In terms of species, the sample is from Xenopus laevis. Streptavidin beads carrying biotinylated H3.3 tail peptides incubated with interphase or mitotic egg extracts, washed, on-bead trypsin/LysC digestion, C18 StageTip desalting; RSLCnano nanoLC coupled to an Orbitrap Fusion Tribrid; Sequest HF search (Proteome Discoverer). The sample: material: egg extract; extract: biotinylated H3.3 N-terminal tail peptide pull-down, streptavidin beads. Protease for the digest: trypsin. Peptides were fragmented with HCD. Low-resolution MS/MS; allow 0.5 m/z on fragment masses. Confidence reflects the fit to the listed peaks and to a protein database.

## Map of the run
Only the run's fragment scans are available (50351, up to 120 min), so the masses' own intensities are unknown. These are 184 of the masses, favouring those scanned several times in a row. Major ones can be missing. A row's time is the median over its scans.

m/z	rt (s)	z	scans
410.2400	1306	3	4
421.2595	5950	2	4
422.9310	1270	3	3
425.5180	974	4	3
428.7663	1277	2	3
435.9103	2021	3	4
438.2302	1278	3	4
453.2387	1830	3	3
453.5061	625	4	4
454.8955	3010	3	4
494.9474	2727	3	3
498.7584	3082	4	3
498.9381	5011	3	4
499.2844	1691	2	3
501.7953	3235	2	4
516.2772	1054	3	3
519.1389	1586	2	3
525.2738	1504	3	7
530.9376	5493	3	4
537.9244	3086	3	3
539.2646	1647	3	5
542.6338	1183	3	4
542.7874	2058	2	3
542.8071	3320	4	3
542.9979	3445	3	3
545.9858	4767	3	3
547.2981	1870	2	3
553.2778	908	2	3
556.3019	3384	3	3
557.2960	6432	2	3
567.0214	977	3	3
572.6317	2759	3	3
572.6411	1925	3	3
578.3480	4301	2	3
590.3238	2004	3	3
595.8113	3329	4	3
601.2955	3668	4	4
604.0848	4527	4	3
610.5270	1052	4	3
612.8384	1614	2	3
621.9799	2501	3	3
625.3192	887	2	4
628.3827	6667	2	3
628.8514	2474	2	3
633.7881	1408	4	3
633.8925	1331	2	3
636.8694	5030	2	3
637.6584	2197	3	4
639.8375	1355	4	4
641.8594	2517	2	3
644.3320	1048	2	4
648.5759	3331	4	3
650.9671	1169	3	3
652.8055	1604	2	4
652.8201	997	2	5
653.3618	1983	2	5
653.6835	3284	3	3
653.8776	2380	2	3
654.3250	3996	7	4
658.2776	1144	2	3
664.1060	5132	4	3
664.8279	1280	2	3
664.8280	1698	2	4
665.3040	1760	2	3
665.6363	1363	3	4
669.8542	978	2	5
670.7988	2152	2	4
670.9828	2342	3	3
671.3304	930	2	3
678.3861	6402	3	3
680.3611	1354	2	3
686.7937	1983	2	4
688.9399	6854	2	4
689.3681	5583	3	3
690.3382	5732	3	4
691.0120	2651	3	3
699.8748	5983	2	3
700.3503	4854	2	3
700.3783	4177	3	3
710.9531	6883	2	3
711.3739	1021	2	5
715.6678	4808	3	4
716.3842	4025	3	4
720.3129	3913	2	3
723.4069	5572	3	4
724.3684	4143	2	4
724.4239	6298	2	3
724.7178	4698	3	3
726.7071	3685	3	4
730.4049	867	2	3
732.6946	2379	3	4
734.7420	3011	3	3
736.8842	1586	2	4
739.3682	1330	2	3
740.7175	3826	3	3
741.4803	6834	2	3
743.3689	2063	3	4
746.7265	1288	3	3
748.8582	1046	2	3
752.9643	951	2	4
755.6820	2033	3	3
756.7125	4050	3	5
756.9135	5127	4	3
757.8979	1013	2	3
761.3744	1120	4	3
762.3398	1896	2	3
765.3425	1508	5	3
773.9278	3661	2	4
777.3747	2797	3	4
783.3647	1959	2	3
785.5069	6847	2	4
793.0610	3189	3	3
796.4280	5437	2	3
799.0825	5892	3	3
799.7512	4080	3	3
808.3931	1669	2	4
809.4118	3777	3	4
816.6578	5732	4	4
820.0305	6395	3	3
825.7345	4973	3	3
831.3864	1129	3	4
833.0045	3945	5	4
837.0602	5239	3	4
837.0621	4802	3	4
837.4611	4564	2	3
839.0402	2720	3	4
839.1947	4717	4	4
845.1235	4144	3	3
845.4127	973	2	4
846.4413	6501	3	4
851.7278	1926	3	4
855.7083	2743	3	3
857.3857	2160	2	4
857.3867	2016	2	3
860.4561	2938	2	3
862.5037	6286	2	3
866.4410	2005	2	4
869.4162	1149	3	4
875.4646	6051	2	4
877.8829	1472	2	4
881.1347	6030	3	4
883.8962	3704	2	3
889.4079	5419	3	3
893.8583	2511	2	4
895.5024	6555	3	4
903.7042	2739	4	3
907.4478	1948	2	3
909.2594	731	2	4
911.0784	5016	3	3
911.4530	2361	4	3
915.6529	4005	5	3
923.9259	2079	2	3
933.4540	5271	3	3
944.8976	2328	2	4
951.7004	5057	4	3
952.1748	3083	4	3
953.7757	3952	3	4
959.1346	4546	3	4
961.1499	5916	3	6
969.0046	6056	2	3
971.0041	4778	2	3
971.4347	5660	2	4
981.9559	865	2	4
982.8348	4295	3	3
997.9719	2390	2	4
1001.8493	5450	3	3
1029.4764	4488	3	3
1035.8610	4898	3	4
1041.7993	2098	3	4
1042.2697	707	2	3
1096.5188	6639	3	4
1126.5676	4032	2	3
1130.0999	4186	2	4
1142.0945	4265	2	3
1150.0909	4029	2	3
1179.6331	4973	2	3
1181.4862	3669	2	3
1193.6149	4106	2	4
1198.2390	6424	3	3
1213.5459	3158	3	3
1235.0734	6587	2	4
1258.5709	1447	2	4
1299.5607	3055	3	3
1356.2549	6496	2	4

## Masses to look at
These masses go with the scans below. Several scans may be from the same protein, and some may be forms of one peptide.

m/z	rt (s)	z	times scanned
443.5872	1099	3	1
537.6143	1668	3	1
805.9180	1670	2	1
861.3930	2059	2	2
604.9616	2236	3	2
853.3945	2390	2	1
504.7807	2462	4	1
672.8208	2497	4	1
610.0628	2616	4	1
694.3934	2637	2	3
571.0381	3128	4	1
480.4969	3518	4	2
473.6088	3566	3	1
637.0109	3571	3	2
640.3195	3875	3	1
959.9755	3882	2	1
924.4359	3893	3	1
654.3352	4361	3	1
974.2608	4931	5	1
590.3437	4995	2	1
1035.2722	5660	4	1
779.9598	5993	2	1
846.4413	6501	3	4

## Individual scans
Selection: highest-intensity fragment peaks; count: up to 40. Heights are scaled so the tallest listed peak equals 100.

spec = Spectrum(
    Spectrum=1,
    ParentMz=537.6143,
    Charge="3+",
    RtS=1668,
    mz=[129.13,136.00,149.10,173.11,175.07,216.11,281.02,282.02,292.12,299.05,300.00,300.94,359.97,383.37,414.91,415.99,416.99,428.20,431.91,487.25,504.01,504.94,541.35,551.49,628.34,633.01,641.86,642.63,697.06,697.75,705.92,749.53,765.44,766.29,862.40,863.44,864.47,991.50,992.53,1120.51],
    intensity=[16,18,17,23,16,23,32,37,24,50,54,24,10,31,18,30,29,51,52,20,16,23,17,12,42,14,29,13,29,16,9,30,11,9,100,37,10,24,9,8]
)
Marked peaks:
y1: 175.07
y4: 428.20
y5: 541.35
y6: 628.34
y7: 765.44
y7++: 383.37
y8: 862.40
y8++: 431.91
y9: 991.50
y11++: 641.86
y12++: 705.92
y13++: 749.53
y9-H2O++: 487.25
y10-H2O++: 551.49
y11-H2O++: 633.01
y12-H2O++: 697.06
b7-H2O++: 414.91
a2: 173.11
immonium Y: 136.00
y8 13C: 863.44
y9 13C: 992.53
Leading candidate: LSQYQEPHSLPGVR, high
From: Propionyl-CoA carboxylase alpha chain, mitochondrial (pcca.L, A0A1L8HH71)

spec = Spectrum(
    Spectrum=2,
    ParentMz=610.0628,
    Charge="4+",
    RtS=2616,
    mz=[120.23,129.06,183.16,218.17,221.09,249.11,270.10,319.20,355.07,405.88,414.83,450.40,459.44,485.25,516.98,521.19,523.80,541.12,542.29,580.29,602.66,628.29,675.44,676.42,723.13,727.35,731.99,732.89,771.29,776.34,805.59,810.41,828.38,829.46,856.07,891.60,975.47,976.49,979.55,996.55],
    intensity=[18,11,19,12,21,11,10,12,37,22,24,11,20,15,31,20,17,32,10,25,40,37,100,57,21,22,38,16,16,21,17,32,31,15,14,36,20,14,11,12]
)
Marked peaks:
y3: 319.20
y5: 521.19
y7: 771.29
y9: 979.55
y13++: 675.44
y14++: 731.99
y15++: 805.59
y16++: 856.07
b2: 270.10
b6: 628.29
b7: 727.35
b8: 828.38
b8++: 414.83
b9: 975.47
b8-H2O: 810.41
a1 or y1-H2O: 129.06
b5 or y10++: 541.12
b8 13C: 829.46
b9 13C: 976.49
Leading candidate: RLAAESVTFIGPDTHAIHAMGDK, high
From: Propionyl-CoA carboxylase alpha chain, mitochondrial (pcca.L, A0A1L8HH71)

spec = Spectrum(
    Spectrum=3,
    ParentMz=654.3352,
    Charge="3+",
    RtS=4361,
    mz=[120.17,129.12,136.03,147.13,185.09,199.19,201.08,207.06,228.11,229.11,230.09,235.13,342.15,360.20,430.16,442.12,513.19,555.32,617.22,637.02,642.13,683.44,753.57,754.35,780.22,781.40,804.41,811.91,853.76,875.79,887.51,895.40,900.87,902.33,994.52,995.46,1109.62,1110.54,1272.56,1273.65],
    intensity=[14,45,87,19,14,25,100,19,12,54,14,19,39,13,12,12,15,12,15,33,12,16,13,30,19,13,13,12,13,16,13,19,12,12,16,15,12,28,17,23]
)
Marked peaks:
y1: 147.13
y3: 360.20
y5: 617.22
y7: 895.40
y8: 994.52
y9: 1109.62
y9++: 555.32
y10: 1272.56
y10++: 637.02
y12++: 754.35
b2: 229.11
b3: 342.15
y1-H2O: 129.12
a2: 201.08
y2-H2O or b4++: 228.11
immonium Y: 136.03
Leading candidate: DLLIAYYDVDYEKNVK, high
From: a variant or close relative of Protein disulfide-isomerase (pdia3.L, A0A974DDA7)

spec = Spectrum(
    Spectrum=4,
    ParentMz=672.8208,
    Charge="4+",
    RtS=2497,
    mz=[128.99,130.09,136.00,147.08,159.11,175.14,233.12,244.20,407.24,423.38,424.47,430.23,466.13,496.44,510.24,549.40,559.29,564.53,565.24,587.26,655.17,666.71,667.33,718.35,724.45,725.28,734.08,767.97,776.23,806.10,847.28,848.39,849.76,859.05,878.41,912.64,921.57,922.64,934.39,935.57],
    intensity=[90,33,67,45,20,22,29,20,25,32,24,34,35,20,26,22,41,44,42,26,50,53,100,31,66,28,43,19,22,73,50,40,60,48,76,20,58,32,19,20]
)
Marked peaks:
y1: 147.08
y4: 466.13
y5: 565.24
y13++: 667.33
y14++: 724.45
y15++: 806.10
y16++: 849.76
y17++: 878.41
y24+++: 859.05
b6: 718.35
b7: 847.28
b8: 934.39
b9++: 496.44
y1-H2O: 128.99
y18-H2O++: 912.64
a2: 233.12
y9 or y18++: 921.57
immonium Y: 136.00
Leading candidate: IFRDGEESGSYDGPRTADGIVSTMK, high
From: Protein disulfide-isomerase (pdia3.L, A0A974DDA7)

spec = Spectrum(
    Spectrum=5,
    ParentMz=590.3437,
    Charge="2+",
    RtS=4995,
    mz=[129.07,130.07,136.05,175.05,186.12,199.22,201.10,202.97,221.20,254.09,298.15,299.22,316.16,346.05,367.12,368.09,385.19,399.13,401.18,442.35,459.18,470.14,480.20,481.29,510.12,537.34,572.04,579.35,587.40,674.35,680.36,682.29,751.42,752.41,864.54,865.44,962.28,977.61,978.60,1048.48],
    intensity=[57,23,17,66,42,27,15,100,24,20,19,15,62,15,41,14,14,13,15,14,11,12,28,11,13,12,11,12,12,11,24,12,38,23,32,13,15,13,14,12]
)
Marked peaks:
y3: 367.12
y4: 480.20
y5: 579.35
y6: 680.36
y7: 751.42
y8: 864.54
y9: 977.61
y10: 1048.48
b2: 202.97
b3: 316.16
b3-H2O: 298.15
b7-H2O: 682.29
a2: 175.05
a4: 401.18
immonium Y: 136.05
y3 13C: 368.09
y4 13C: 481.29
y7 13C: 752.41
y8 13C: 865.44
Leading candidate: MALLATVLGKY, high
From: Multifunctional protein CAD (XELAEV_18028448mg, A0A974CX63)

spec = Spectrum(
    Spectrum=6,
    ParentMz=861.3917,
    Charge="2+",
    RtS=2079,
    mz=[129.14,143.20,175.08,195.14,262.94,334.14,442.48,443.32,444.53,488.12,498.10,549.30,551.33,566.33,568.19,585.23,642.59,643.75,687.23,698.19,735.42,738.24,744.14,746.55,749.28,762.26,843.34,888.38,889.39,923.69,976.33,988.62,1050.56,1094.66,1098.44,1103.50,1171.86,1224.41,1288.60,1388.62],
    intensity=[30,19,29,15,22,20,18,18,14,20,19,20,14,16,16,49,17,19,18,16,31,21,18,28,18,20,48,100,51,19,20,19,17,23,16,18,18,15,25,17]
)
Marked peaks:
y1: 175.08
y4: 566.33
y7: 888.38
y12: 1388.62
b2: 262.94
b3: 334.14
b7: 735.42
y4-NH3: 549.30
b5-H2O: 488.12
y7 13C: 889.39
Leading candidate: M(+15.99)DATANDVPPQYEVR, high
From: a variant or close relative of Protein disulfide-isomerase (pdia3.L, A0A974DDA7)

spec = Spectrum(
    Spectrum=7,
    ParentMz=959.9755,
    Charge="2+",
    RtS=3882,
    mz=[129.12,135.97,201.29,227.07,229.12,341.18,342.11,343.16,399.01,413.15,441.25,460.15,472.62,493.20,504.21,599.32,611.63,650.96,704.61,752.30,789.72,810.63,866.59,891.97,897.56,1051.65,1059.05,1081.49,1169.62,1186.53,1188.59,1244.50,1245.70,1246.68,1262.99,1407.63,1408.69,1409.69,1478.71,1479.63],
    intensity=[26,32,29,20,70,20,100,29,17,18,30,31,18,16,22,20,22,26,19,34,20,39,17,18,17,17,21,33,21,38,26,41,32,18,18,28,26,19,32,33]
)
Marked peaks:
y4: 460.15
y6: 752.30
y9: 1081.49
y10: 1244.50
y11: 1407.63
y11++: 704.61
y12: 1478.71
y13++: 789.72
b2: 229.12
b3: 342.11
b4: 441.25
y1-H2O: 129.12
a4: 413.15
a2 or y2-NH3: 201.29
immonium Y: 135.97
y10 13C: 1245.70
y11 13C: 1408.69
y12 13C: 1479.63
Leading candidate: DLLVAYYDVDYEKNAK, high
From: Protein disulfide-isomerase (pdia3.L, A0A974DDA7)

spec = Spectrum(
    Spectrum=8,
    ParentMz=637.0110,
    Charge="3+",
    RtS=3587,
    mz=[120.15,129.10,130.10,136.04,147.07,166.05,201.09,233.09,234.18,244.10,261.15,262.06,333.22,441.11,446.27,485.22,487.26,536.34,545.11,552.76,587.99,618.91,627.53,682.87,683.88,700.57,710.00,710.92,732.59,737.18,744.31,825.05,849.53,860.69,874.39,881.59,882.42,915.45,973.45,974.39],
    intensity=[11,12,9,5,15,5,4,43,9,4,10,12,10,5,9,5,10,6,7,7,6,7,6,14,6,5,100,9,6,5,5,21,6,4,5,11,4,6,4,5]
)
Marked peaks:
y1: 147.07
y2: 262.06
y3: 333.22
y4: 446.27
y5: 545.11
y8: 915.45
y12++: 710.00
y14++: 825.05
b2: 261.15
b6: 744.31
b10++: 618.91
b11++: 682.87
b12++: 732.59
y1-H2O: 129.10
a2: 233.09
y15++ or b7: 881.59
immonium F: 120.15
Leading candidate: FIDDPRHIEIQVLADK, high
From: Propionyl-CoA carboxylase alpha chain, mitochondrial (pcca.L, A0A1L8HH71)

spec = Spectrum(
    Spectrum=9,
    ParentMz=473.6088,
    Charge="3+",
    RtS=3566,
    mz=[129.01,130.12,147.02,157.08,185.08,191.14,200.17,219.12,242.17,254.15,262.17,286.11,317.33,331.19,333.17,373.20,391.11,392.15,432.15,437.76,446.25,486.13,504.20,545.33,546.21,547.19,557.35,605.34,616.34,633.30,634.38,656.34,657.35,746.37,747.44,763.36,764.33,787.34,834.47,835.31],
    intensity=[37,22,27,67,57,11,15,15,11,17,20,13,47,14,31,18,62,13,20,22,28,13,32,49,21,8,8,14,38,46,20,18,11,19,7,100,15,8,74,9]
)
Relative to scan 8, the neutral mass is about 490.21 Da lighter. The peaks in common include scan 8's y1, y2, y3, y4 and y5. Shifted by that mass, divided by the ion's charge: that scan's b6 to 254.15 (b2 here), b11++ to 437.76 (b7++ here).
Marked peaks:
y1: 147.02
y2: 262.17
y3: 333.17
y4: 446.25
y5: 545.33
b2: 254.15
b3: 391.11
b4: 504.20
b5: 633.30
b5++: 317.33
b6: 746.37
b7++: 437.76
y1-H2O: 129.01
y6-NH3: 656.34
b3-H2O: 373.20
b5-NH3: 616.34
a5: 605.34
b3 13C: 392.15
y5 13C: 546.21
b5 13C: 634.38
b6 13C: 747.44
Leading candidate: PRHIEIQVLADK, high
From: Propionyl-CoA carboxylase alpha chain, mitochondrial (pcca.L, A0A1L8HH71)

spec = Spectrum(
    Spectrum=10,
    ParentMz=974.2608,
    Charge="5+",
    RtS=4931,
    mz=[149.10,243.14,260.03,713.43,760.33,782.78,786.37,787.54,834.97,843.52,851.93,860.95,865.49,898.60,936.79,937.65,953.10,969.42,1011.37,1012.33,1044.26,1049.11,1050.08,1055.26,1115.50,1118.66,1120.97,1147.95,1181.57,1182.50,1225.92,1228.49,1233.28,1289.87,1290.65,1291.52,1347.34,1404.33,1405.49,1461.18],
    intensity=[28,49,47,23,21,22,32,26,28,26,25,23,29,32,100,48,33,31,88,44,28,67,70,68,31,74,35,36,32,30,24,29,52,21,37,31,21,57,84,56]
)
Marked peaks:
y16++: 1050.08
y17++: 1118.66
y19++: 1233.28
y20++: 1290.65
y20+++: 860.95
y21++: 1347.34
y21+++: 898.60
y22+++: 936.79
y23++: 1461.18
y25+++: 1055.26
b2: 260.03
b6: 760.33
b9: 1115.50
b10: 1228.49
b13++: 786.37
b14++: 851.93
b8-NH3: 969.42
b12-H2O++: 713.43
Leading candidate: MQQCLRPEELTNQMNQIDLN(+0.98)TQHEQLEESYQQLVEEYRR as its M+2 isotope, low; else MQQCLRPEELTNQMNQIDLNTQHEQLEESYQQLVEEYRR as its M+3 isotope, very low; else MQQCLRPEELTNQMN(+0.98)QIDLNTQHEQLEESYQQLVEEYRR as its M+2 isotope, very low
A deamidated peptide is hard to tell from a heavier isotope of the unmodified one.
From: Histone acetyltransferase type B catalytic subunit (hat1.S, A0A8J1M0E1), if the peptide is right

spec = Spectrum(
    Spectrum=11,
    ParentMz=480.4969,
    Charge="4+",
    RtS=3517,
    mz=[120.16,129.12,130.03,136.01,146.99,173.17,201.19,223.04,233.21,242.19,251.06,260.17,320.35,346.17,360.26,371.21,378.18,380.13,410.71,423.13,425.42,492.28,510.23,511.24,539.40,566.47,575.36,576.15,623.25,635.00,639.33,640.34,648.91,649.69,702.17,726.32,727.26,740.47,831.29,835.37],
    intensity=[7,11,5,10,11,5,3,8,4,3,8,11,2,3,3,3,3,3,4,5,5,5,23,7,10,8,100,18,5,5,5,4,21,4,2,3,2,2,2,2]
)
Marked peaks:
y1: 146.99
y2: 260.17
y3: 423.13
y4: 510.23
y5: 623.25
b6++: 360.26
b10++: 575.36
b11++: 648.91
y4-H2O: 492.28
b6-NH3: 702.17
a1 or y1-H2O: 129.12
immonium Y: 136.01
y4 13C: 511.24
Leading candidate: RYEGGREVSDFLSYLK, high
From: Protein disulfide-isomerase (pdia3.L, A0A974DDA7)

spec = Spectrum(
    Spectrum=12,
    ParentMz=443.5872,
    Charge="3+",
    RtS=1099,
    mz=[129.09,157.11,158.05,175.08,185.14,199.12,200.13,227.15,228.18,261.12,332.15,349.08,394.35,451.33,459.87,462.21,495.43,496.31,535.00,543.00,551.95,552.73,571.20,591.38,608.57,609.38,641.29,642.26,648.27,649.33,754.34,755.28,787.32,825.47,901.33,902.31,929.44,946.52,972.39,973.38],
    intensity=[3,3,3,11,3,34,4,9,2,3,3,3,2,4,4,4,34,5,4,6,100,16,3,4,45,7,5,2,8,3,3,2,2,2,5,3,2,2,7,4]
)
Marked peaks:
y1: 175.08
y3: 349.08
y4: 462.21
y5: 591.38
y6: 648.27
y8++: 459.87
y9++: 495.43
y10++: 551.95
y11++: 608.57
b2: 227.15
y1-H2O: 157.11
y2-NH3: 261.12
y9-NH3: 972.39
a2: 199.12
y6 13C: 649.33
y9-NH3 13C: 973.38
Leading candidate: ILIANRGEIACR, high
From: Propionyl-CoA carboxylase alpha chain, mitochondrial (pcca.L, A0A1L8HH71)

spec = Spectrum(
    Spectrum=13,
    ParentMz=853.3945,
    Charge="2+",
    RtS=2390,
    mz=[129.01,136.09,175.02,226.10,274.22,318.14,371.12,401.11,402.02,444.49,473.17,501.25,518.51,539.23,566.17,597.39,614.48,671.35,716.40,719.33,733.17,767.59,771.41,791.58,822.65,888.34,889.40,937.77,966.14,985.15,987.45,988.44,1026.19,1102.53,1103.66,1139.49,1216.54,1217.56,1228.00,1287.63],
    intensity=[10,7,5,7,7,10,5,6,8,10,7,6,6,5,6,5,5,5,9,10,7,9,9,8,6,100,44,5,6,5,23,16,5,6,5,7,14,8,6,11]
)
Compared with scan 6, the neutral mass is about 15.99 Da lighter. Shared peaks include scan 6's y1, y4 and y7. Moved by the same mass: that scan's b3 to 318.14, b7 to 719.33.
Marked peaks:
y1: 175.02
y2: 274.22
y4: 566.17
y6: 791.58
y7: 888.34
y7++: 444.49
y8: 987.45
y9: 1102.53
y10: 1216.54
y11: 1287.63
b3: 318.14
b7: 719.33
b4-H2O: 401.11
b5-NH3: 473.17
immonium Y: 136.09
y7 13C: 889.40
y8 13C: 988.44
y10 13C: 1217.56
Leading candidate: MDATANDVPPQYEVR, high
From: a variant or close relative of Protein disulfide-isomerase (pdia3.L, A0A974DDA7)

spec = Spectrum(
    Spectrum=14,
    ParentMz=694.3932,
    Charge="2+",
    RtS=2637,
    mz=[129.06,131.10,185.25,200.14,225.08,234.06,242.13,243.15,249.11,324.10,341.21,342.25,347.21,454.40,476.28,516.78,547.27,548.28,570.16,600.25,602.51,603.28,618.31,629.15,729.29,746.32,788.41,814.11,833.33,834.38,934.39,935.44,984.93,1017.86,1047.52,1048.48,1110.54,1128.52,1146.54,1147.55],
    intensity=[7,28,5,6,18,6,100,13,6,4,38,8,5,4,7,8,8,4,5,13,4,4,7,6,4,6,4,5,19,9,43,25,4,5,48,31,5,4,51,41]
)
Marked peaks:
y2: 234.06
y3: 347.21
y4: 476.28
y5: 547.27
y6: 618.31
y7: 746.32
y8: 833.33
y9: 934.39
y10: 1047.52
y11: 1146.54
b2: 242.13
b3: 341.21
b4: 454.40
y1-H2O: 129.06
y6-H2O: 600.25
y7-NH3: 729.29
y11-H2O: 1128.52
b2-NH3: 225.08
b3-NH3: 324.10
y5 13C: 548.28
y8 13C: 834.38
y9 13C: 935.44
y10 13C: 1048.48
y11 13C: 1147.55
Leading candidate: LQVLTSQAAELSK, high
From: Propionyl-CoA carboxylase alpha chain, mitochondrial (pcca.L, A0A1L8HH71)

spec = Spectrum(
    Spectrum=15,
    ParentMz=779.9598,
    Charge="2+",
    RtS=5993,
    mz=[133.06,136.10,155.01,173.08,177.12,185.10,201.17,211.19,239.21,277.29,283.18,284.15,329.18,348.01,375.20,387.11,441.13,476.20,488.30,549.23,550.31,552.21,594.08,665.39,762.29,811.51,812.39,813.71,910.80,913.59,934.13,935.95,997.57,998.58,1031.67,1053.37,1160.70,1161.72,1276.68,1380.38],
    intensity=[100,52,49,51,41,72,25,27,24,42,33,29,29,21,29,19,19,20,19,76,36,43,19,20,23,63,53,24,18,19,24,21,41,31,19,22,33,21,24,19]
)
Marked peaks:
y3: 375.20
y4: 488.30
y7: 811.51
y9: 997.57
y10: 1160.70
b2: 185.10
b3: 284.15
immonium Y: 136.10
y9 13C: 998.58
y10 13C: 1161.72
Leading candidate: LAVDYSVPLIIDIK, high
From: Multifunctional protein CAD (XELAEV_18028448mg, A0A974CX63)

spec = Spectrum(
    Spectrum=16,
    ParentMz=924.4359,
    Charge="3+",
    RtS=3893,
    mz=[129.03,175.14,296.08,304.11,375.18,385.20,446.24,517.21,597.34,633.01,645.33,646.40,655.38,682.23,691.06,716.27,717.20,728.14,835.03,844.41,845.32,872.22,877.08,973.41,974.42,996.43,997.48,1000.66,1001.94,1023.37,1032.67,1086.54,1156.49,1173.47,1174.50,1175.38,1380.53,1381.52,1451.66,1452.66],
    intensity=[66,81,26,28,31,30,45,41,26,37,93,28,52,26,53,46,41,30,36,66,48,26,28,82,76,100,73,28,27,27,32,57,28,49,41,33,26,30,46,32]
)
Marked peaks:
y1: 175.14
y2: 304.11
y3: 375.18
y4: 446.24
y5: 517.21
y6: 645.33
y7: 716.27
y8: 844.41
y9: 973.41
y10: 1086.54
y11: 1173.47
b9: 996.43
b12++: 655.38
b13: 1380.53
b13++: 691.06
b14: 1451.66
y11-NH3: 1156.49
b13-H2O++ or b13-NH3++: 682.23
y6 13C: 646.40
b9 13C: 997.48
y11 13C: 1174.50
b14 13C: 1452.66
Leading candidate: MEEIGEHVAPSEAAFSLEQAQAAAER, high
From: Multifunctional protein CAD (XELAEV_18028448mg, A0A974CX63)

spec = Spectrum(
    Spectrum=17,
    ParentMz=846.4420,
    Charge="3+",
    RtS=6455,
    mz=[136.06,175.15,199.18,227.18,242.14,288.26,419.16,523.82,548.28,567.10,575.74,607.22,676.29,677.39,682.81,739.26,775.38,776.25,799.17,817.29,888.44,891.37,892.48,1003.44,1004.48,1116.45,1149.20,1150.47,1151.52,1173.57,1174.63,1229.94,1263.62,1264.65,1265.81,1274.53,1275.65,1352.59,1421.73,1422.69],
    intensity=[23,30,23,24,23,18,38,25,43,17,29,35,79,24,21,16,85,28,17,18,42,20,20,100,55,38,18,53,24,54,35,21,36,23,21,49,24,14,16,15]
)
Marked peaks:
y1: 175.15
y2: 288.26
y3: 419.16
y4: 548.28
y5: 676.29
y6: 775.38
y7: 888.44
y8: 1003.44
y9: 1116.45
y10: 1173.57
y11: 1274.53
b2: 242.14
b5: 607.22
b7: 817.29
b10: 1150.47
b10++: 575.74
b11: 1263.62
b12++: 682.81
b13: 1421.73
y5 13C: 677.39
y6 13C: 776.25
y8 13C: 1004.48
b10 13C: 1151.52
y10 13C: 1174.63
b11 13C: 1264.65
y11 13C: 1275.65
b13 13C: 1422.69
Leading candidate: LQVEHPITECITGLDLVQEMIR, high
From: Propionyl-CoA carboxylase alpha chain, mitochondrial (pcca.L, A0A1L8HH71)

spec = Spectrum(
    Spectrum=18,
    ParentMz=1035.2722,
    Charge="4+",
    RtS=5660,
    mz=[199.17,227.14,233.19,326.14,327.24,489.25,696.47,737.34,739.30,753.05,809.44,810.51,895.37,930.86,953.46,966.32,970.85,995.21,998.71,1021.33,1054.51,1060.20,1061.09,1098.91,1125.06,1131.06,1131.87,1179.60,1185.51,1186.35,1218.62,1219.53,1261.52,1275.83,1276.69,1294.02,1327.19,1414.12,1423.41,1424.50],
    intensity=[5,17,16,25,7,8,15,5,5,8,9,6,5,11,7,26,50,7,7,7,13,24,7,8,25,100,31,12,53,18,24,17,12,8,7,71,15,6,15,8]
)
Marked peaks:
y13++: 696.47
y14++: 753.05
y15++: 809.44
y18++: 995.21
y23++: 1275.83
y26++: 1423.41
b16++: 895.37
b22++: 1261.52
y26-H2O++: 1414.12
a2: 233.19
Leading candidate: FLPEVYPDGFKGHTLSCEEQNELIGSAASIYVALQRR, fairly high
From: Propionyl-CoA carboxylase alpha chain, mitochondrial (pcca.L, A0A1L8HH71)

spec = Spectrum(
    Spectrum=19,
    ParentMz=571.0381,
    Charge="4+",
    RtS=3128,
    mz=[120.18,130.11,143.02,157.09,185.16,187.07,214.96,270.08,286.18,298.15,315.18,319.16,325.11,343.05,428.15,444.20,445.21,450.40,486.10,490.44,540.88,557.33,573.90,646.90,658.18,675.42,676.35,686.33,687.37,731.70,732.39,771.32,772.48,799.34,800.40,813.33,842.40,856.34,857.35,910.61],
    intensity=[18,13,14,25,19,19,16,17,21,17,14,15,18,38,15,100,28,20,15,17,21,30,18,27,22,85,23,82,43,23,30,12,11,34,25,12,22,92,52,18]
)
Relative to scan 2, this peptide measures about 156.10 Da lighter. Shared peaks include that scan's y3, y7, y13++, y14++ and y16++.
Marked peaks:
y3: 319.16
y4: 450.40
y6: 658.18
y7: 771.32
y8: 842.40
y9++: 490.44
y10++: 540.88
y12++: 646.90
y13++: 675.42
y14++: 731.70
y16++: 856.34
b2: 185.16
y1-NH3: 130.11
a2: 157.09
immonium F: 120.18
Leading candidate: LAAESVTFIGPDTHAIHAMGDK, high
From: Propionyl-CoA carboxylase alpha chain, mitochondrial (pcca.L, A0A1L8HH71)

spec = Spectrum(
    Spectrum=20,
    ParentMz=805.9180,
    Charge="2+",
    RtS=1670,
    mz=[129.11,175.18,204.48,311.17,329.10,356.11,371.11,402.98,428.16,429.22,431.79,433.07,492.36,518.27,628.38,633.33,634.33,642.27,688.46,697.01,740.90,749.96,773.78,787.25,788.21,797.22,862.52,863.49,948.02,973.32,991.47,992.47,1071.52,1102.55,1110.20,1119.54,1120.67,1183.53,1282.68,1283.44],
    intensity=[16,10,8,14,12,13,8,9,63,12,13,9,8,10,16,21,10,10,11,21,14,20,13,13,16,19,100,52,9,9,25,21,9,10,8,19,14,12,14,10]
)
The same neutral mass as scan 1, in a different charge state and at about the same time. Shared peaks include scan 1's y1, y4, y6, y8, y8++, y9 and y11++.
Marked peaks:
y1: 175.18
y4: 428.16
y6: 628.38
y8: 862.52
y8++: 431.79
y9: 991.47
y10: 1119.54
y11: 1282.68
y11++: 642.27
b3: 329.10
b10: 1183.53
y10-NH3: 1102.55
y12-H2O++: 697.01
b3-H2O: 311.17
b8++ or b4: 492.36
y4 13C: 429.22
y8 13C: 863.49
y10 13C: 1120.67
Leading candidate: LSQYQEPHSLPGVR, high
From: Propionyl-CoA carboxylase alpha chain, mitochondrial (pcca.L, A0A1L8HH71)

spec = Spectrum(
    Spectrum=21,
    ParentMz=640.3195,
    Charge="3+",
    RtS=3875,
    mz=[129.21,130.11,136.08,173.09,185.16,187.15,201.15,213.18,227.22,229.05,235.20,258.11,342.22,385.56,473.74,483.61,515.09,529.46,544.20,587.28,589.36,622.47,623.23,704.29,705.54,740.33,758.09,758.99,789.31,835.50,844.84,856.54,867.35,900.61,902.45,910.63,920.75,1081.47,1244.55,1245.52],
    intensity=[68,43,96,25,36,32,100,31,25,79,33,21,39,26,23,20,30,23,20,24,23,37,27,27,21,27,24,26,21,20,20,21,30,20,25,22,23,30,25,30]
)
The same neutral mass as scan 7, at another charge and at about the same time. Recurring here: scan 7's b2, b3, y9, y10, y11++ and y13++.
Marked peaks:
y5: 589.36
y7: 867.35
y8++: 483.61
y9: 1081.47
y10: 1244.55
y10++: 622.47
y11++: 704.29
y12++: 740.33
y13++: 789.31
y15++: 902.45
b2: 229.05
b3: 342.22
a2: 201.15
immonium Y: 136.08
Leading candidate: DLLVAYYDVDYEKNAK, high
From: Protein disulfide-isomerase (pdia3.L, A0A974DDA7)

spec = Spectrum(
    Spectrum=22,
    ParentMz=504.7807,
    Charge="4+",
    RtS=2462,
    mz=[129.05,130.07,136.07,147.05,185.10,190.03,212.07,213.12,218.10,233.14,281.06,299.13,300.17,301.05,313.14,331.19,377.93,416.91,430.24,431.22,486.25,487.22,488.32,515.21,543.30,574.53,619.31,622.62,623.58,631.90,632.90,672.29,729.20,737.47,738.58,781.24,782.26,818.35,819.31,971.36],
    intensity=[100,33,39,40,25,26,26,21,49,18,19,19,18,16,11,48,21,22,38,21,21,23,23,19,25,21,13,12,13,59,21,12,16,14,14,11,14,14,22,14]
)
Marked peaks:
y1: 147.05
y2: 218.10
y3: 331.19
y4: 430.24
y5: 543.30
y7++: 377.93
b10++: 574.53
b11++: 631.90
b13++: 737.47
y1-H2O: 129.05
y3-H2O: 313.14
immonium Y: 136.07
Leading candidate: YKELGEKLADDPNIVIAK, fairly high
From: Protein disulfide-isomerase (pdia3.L, A0A974DDA7)

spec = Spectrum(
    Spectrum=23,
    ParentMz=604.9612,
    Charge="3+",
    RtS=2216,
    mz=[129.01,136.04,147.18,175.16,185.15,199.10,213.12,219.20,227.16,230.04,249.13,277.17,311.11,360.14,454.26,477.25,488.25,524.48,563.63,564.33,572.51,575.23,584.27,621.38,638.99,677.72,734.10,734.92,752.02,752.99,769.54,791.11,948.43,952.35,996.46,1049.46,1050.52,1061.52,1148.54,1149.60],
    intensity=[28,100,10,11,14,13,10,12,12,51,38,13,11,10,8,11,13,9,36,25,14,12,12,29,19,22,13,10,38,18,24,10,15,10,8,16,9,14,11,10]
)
Marked peaks:
y1: 175.16
y4: 488.25
y5: 575.23
y9: 1049.46
y10: 1148.54
y11++: 638.99
y13++: 752.02
b2: 311.11
immonium Y: 136.04
y9 13C: 1050.52
Leading candidate: YM(+15.99)PEKVEEDTSSILR, high
From: Propionyl-CoA carboxylase alpha chain, mitochondrial (pcca.L, A0A1L8HH71)

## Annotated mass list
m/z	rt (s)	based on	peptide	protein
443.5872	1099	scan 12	ILIANRGEIACR	pcca.L
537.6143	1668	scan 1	LSQYQEPHSLPGVR	pcca.L
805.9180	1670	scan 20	LSQYQEPHSLPGVR	pcca.L
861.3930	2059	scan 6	M(+15.99)DATANDVPPQYEVR	a variant or close relative of pdia3.L
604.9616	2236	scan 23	YM(+15.99)PEKVEEDTSSILR	pcca.L
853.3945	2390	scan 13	MDATANDVPPQYEVR	a variant or close relative of pdia3.L
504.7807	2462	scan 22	YKELGEKLADDPNIVIAK	pdia3.L
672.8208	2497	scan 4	IFRDGEESGSYDGPRTADGIVSTMK	pdia3.L
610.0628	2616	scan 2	RLAAESVTFIGPDTHAIHAMGDK	pcca.L
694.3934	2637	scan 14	LQVLTSQAAELSK	pcca.L
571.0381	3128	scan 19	LAAESVTFIGPDTHAIHAMGDK	pcca.L
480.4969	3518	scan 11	RYEGGREVSDFLSYLK	pdia3.L
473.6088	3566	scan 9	PRHIEIQVLADK	pcca.L
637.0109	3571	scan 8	FIDDPRHIEIQVLADK	pcca.L
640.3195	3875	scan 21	DLLVAYYDVDYEKNAK	pdia3.L
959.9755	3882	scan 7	DLLVAYYDVDYEKNAK	pdia3.L
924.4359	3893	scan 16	MEEIGEHVAPSEAAFSLEQAQAAAER	Multifunctional protein CAD (A0A974CX63)
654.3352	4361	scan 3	DLLIAYYDVDYEKNVK	a variant or close relative of pdia3.L
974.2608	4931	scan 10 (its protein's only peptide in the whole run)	MQQCLRPEELTNQMNQIDLN(+0.98)TQHEQLEESYQQLVEEYRR as its M+2 isotope (only a guess)	hat1.S, if the peptide is right (rests on one peptide)
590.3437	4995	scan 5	MALLATVLGKY	Multifunctional protein CAD (A0A974CX63)
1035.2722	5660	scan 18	FLPEVYPDGFKGHTLSCEEQNELIGSAASIYVALQRR	pcca.L
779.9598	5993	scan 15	LAVDYSVPLIIDIK	Multifunctional protein CAD (A0A974CX63)
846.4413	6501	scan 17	LQVEHPITECITGLDLVQEMIR	pcca.L

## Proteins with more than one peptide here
- Scans 1, 2, 8, 9, 12, 14, 17, 18, 19, 20 and 23: 10 peptides of Propionyl-CoA carboxylase alpha chain, mitochondrial (pcca.L, A0A1L8HH71). These scans cover residues 62-73, 151-173, 259-274, 350-371, 413-426, 499-535 and 632-659 of its 724 residues.
- Scans 3, 4, 6, 7, 11, 13, 21 and 22: 6 peptides of Protein disulfide-isomerase (pdia3.L, A0A974DDA7) or of its close relatives.
- Scans 5, 15 and 16: 3 peptides of Multifunctional protein CAD (XELAEV_18028448mg, A0A974CX63). These scans cover residues 526-551, 1427-1440 and 2222-2232 of its 2232 residues.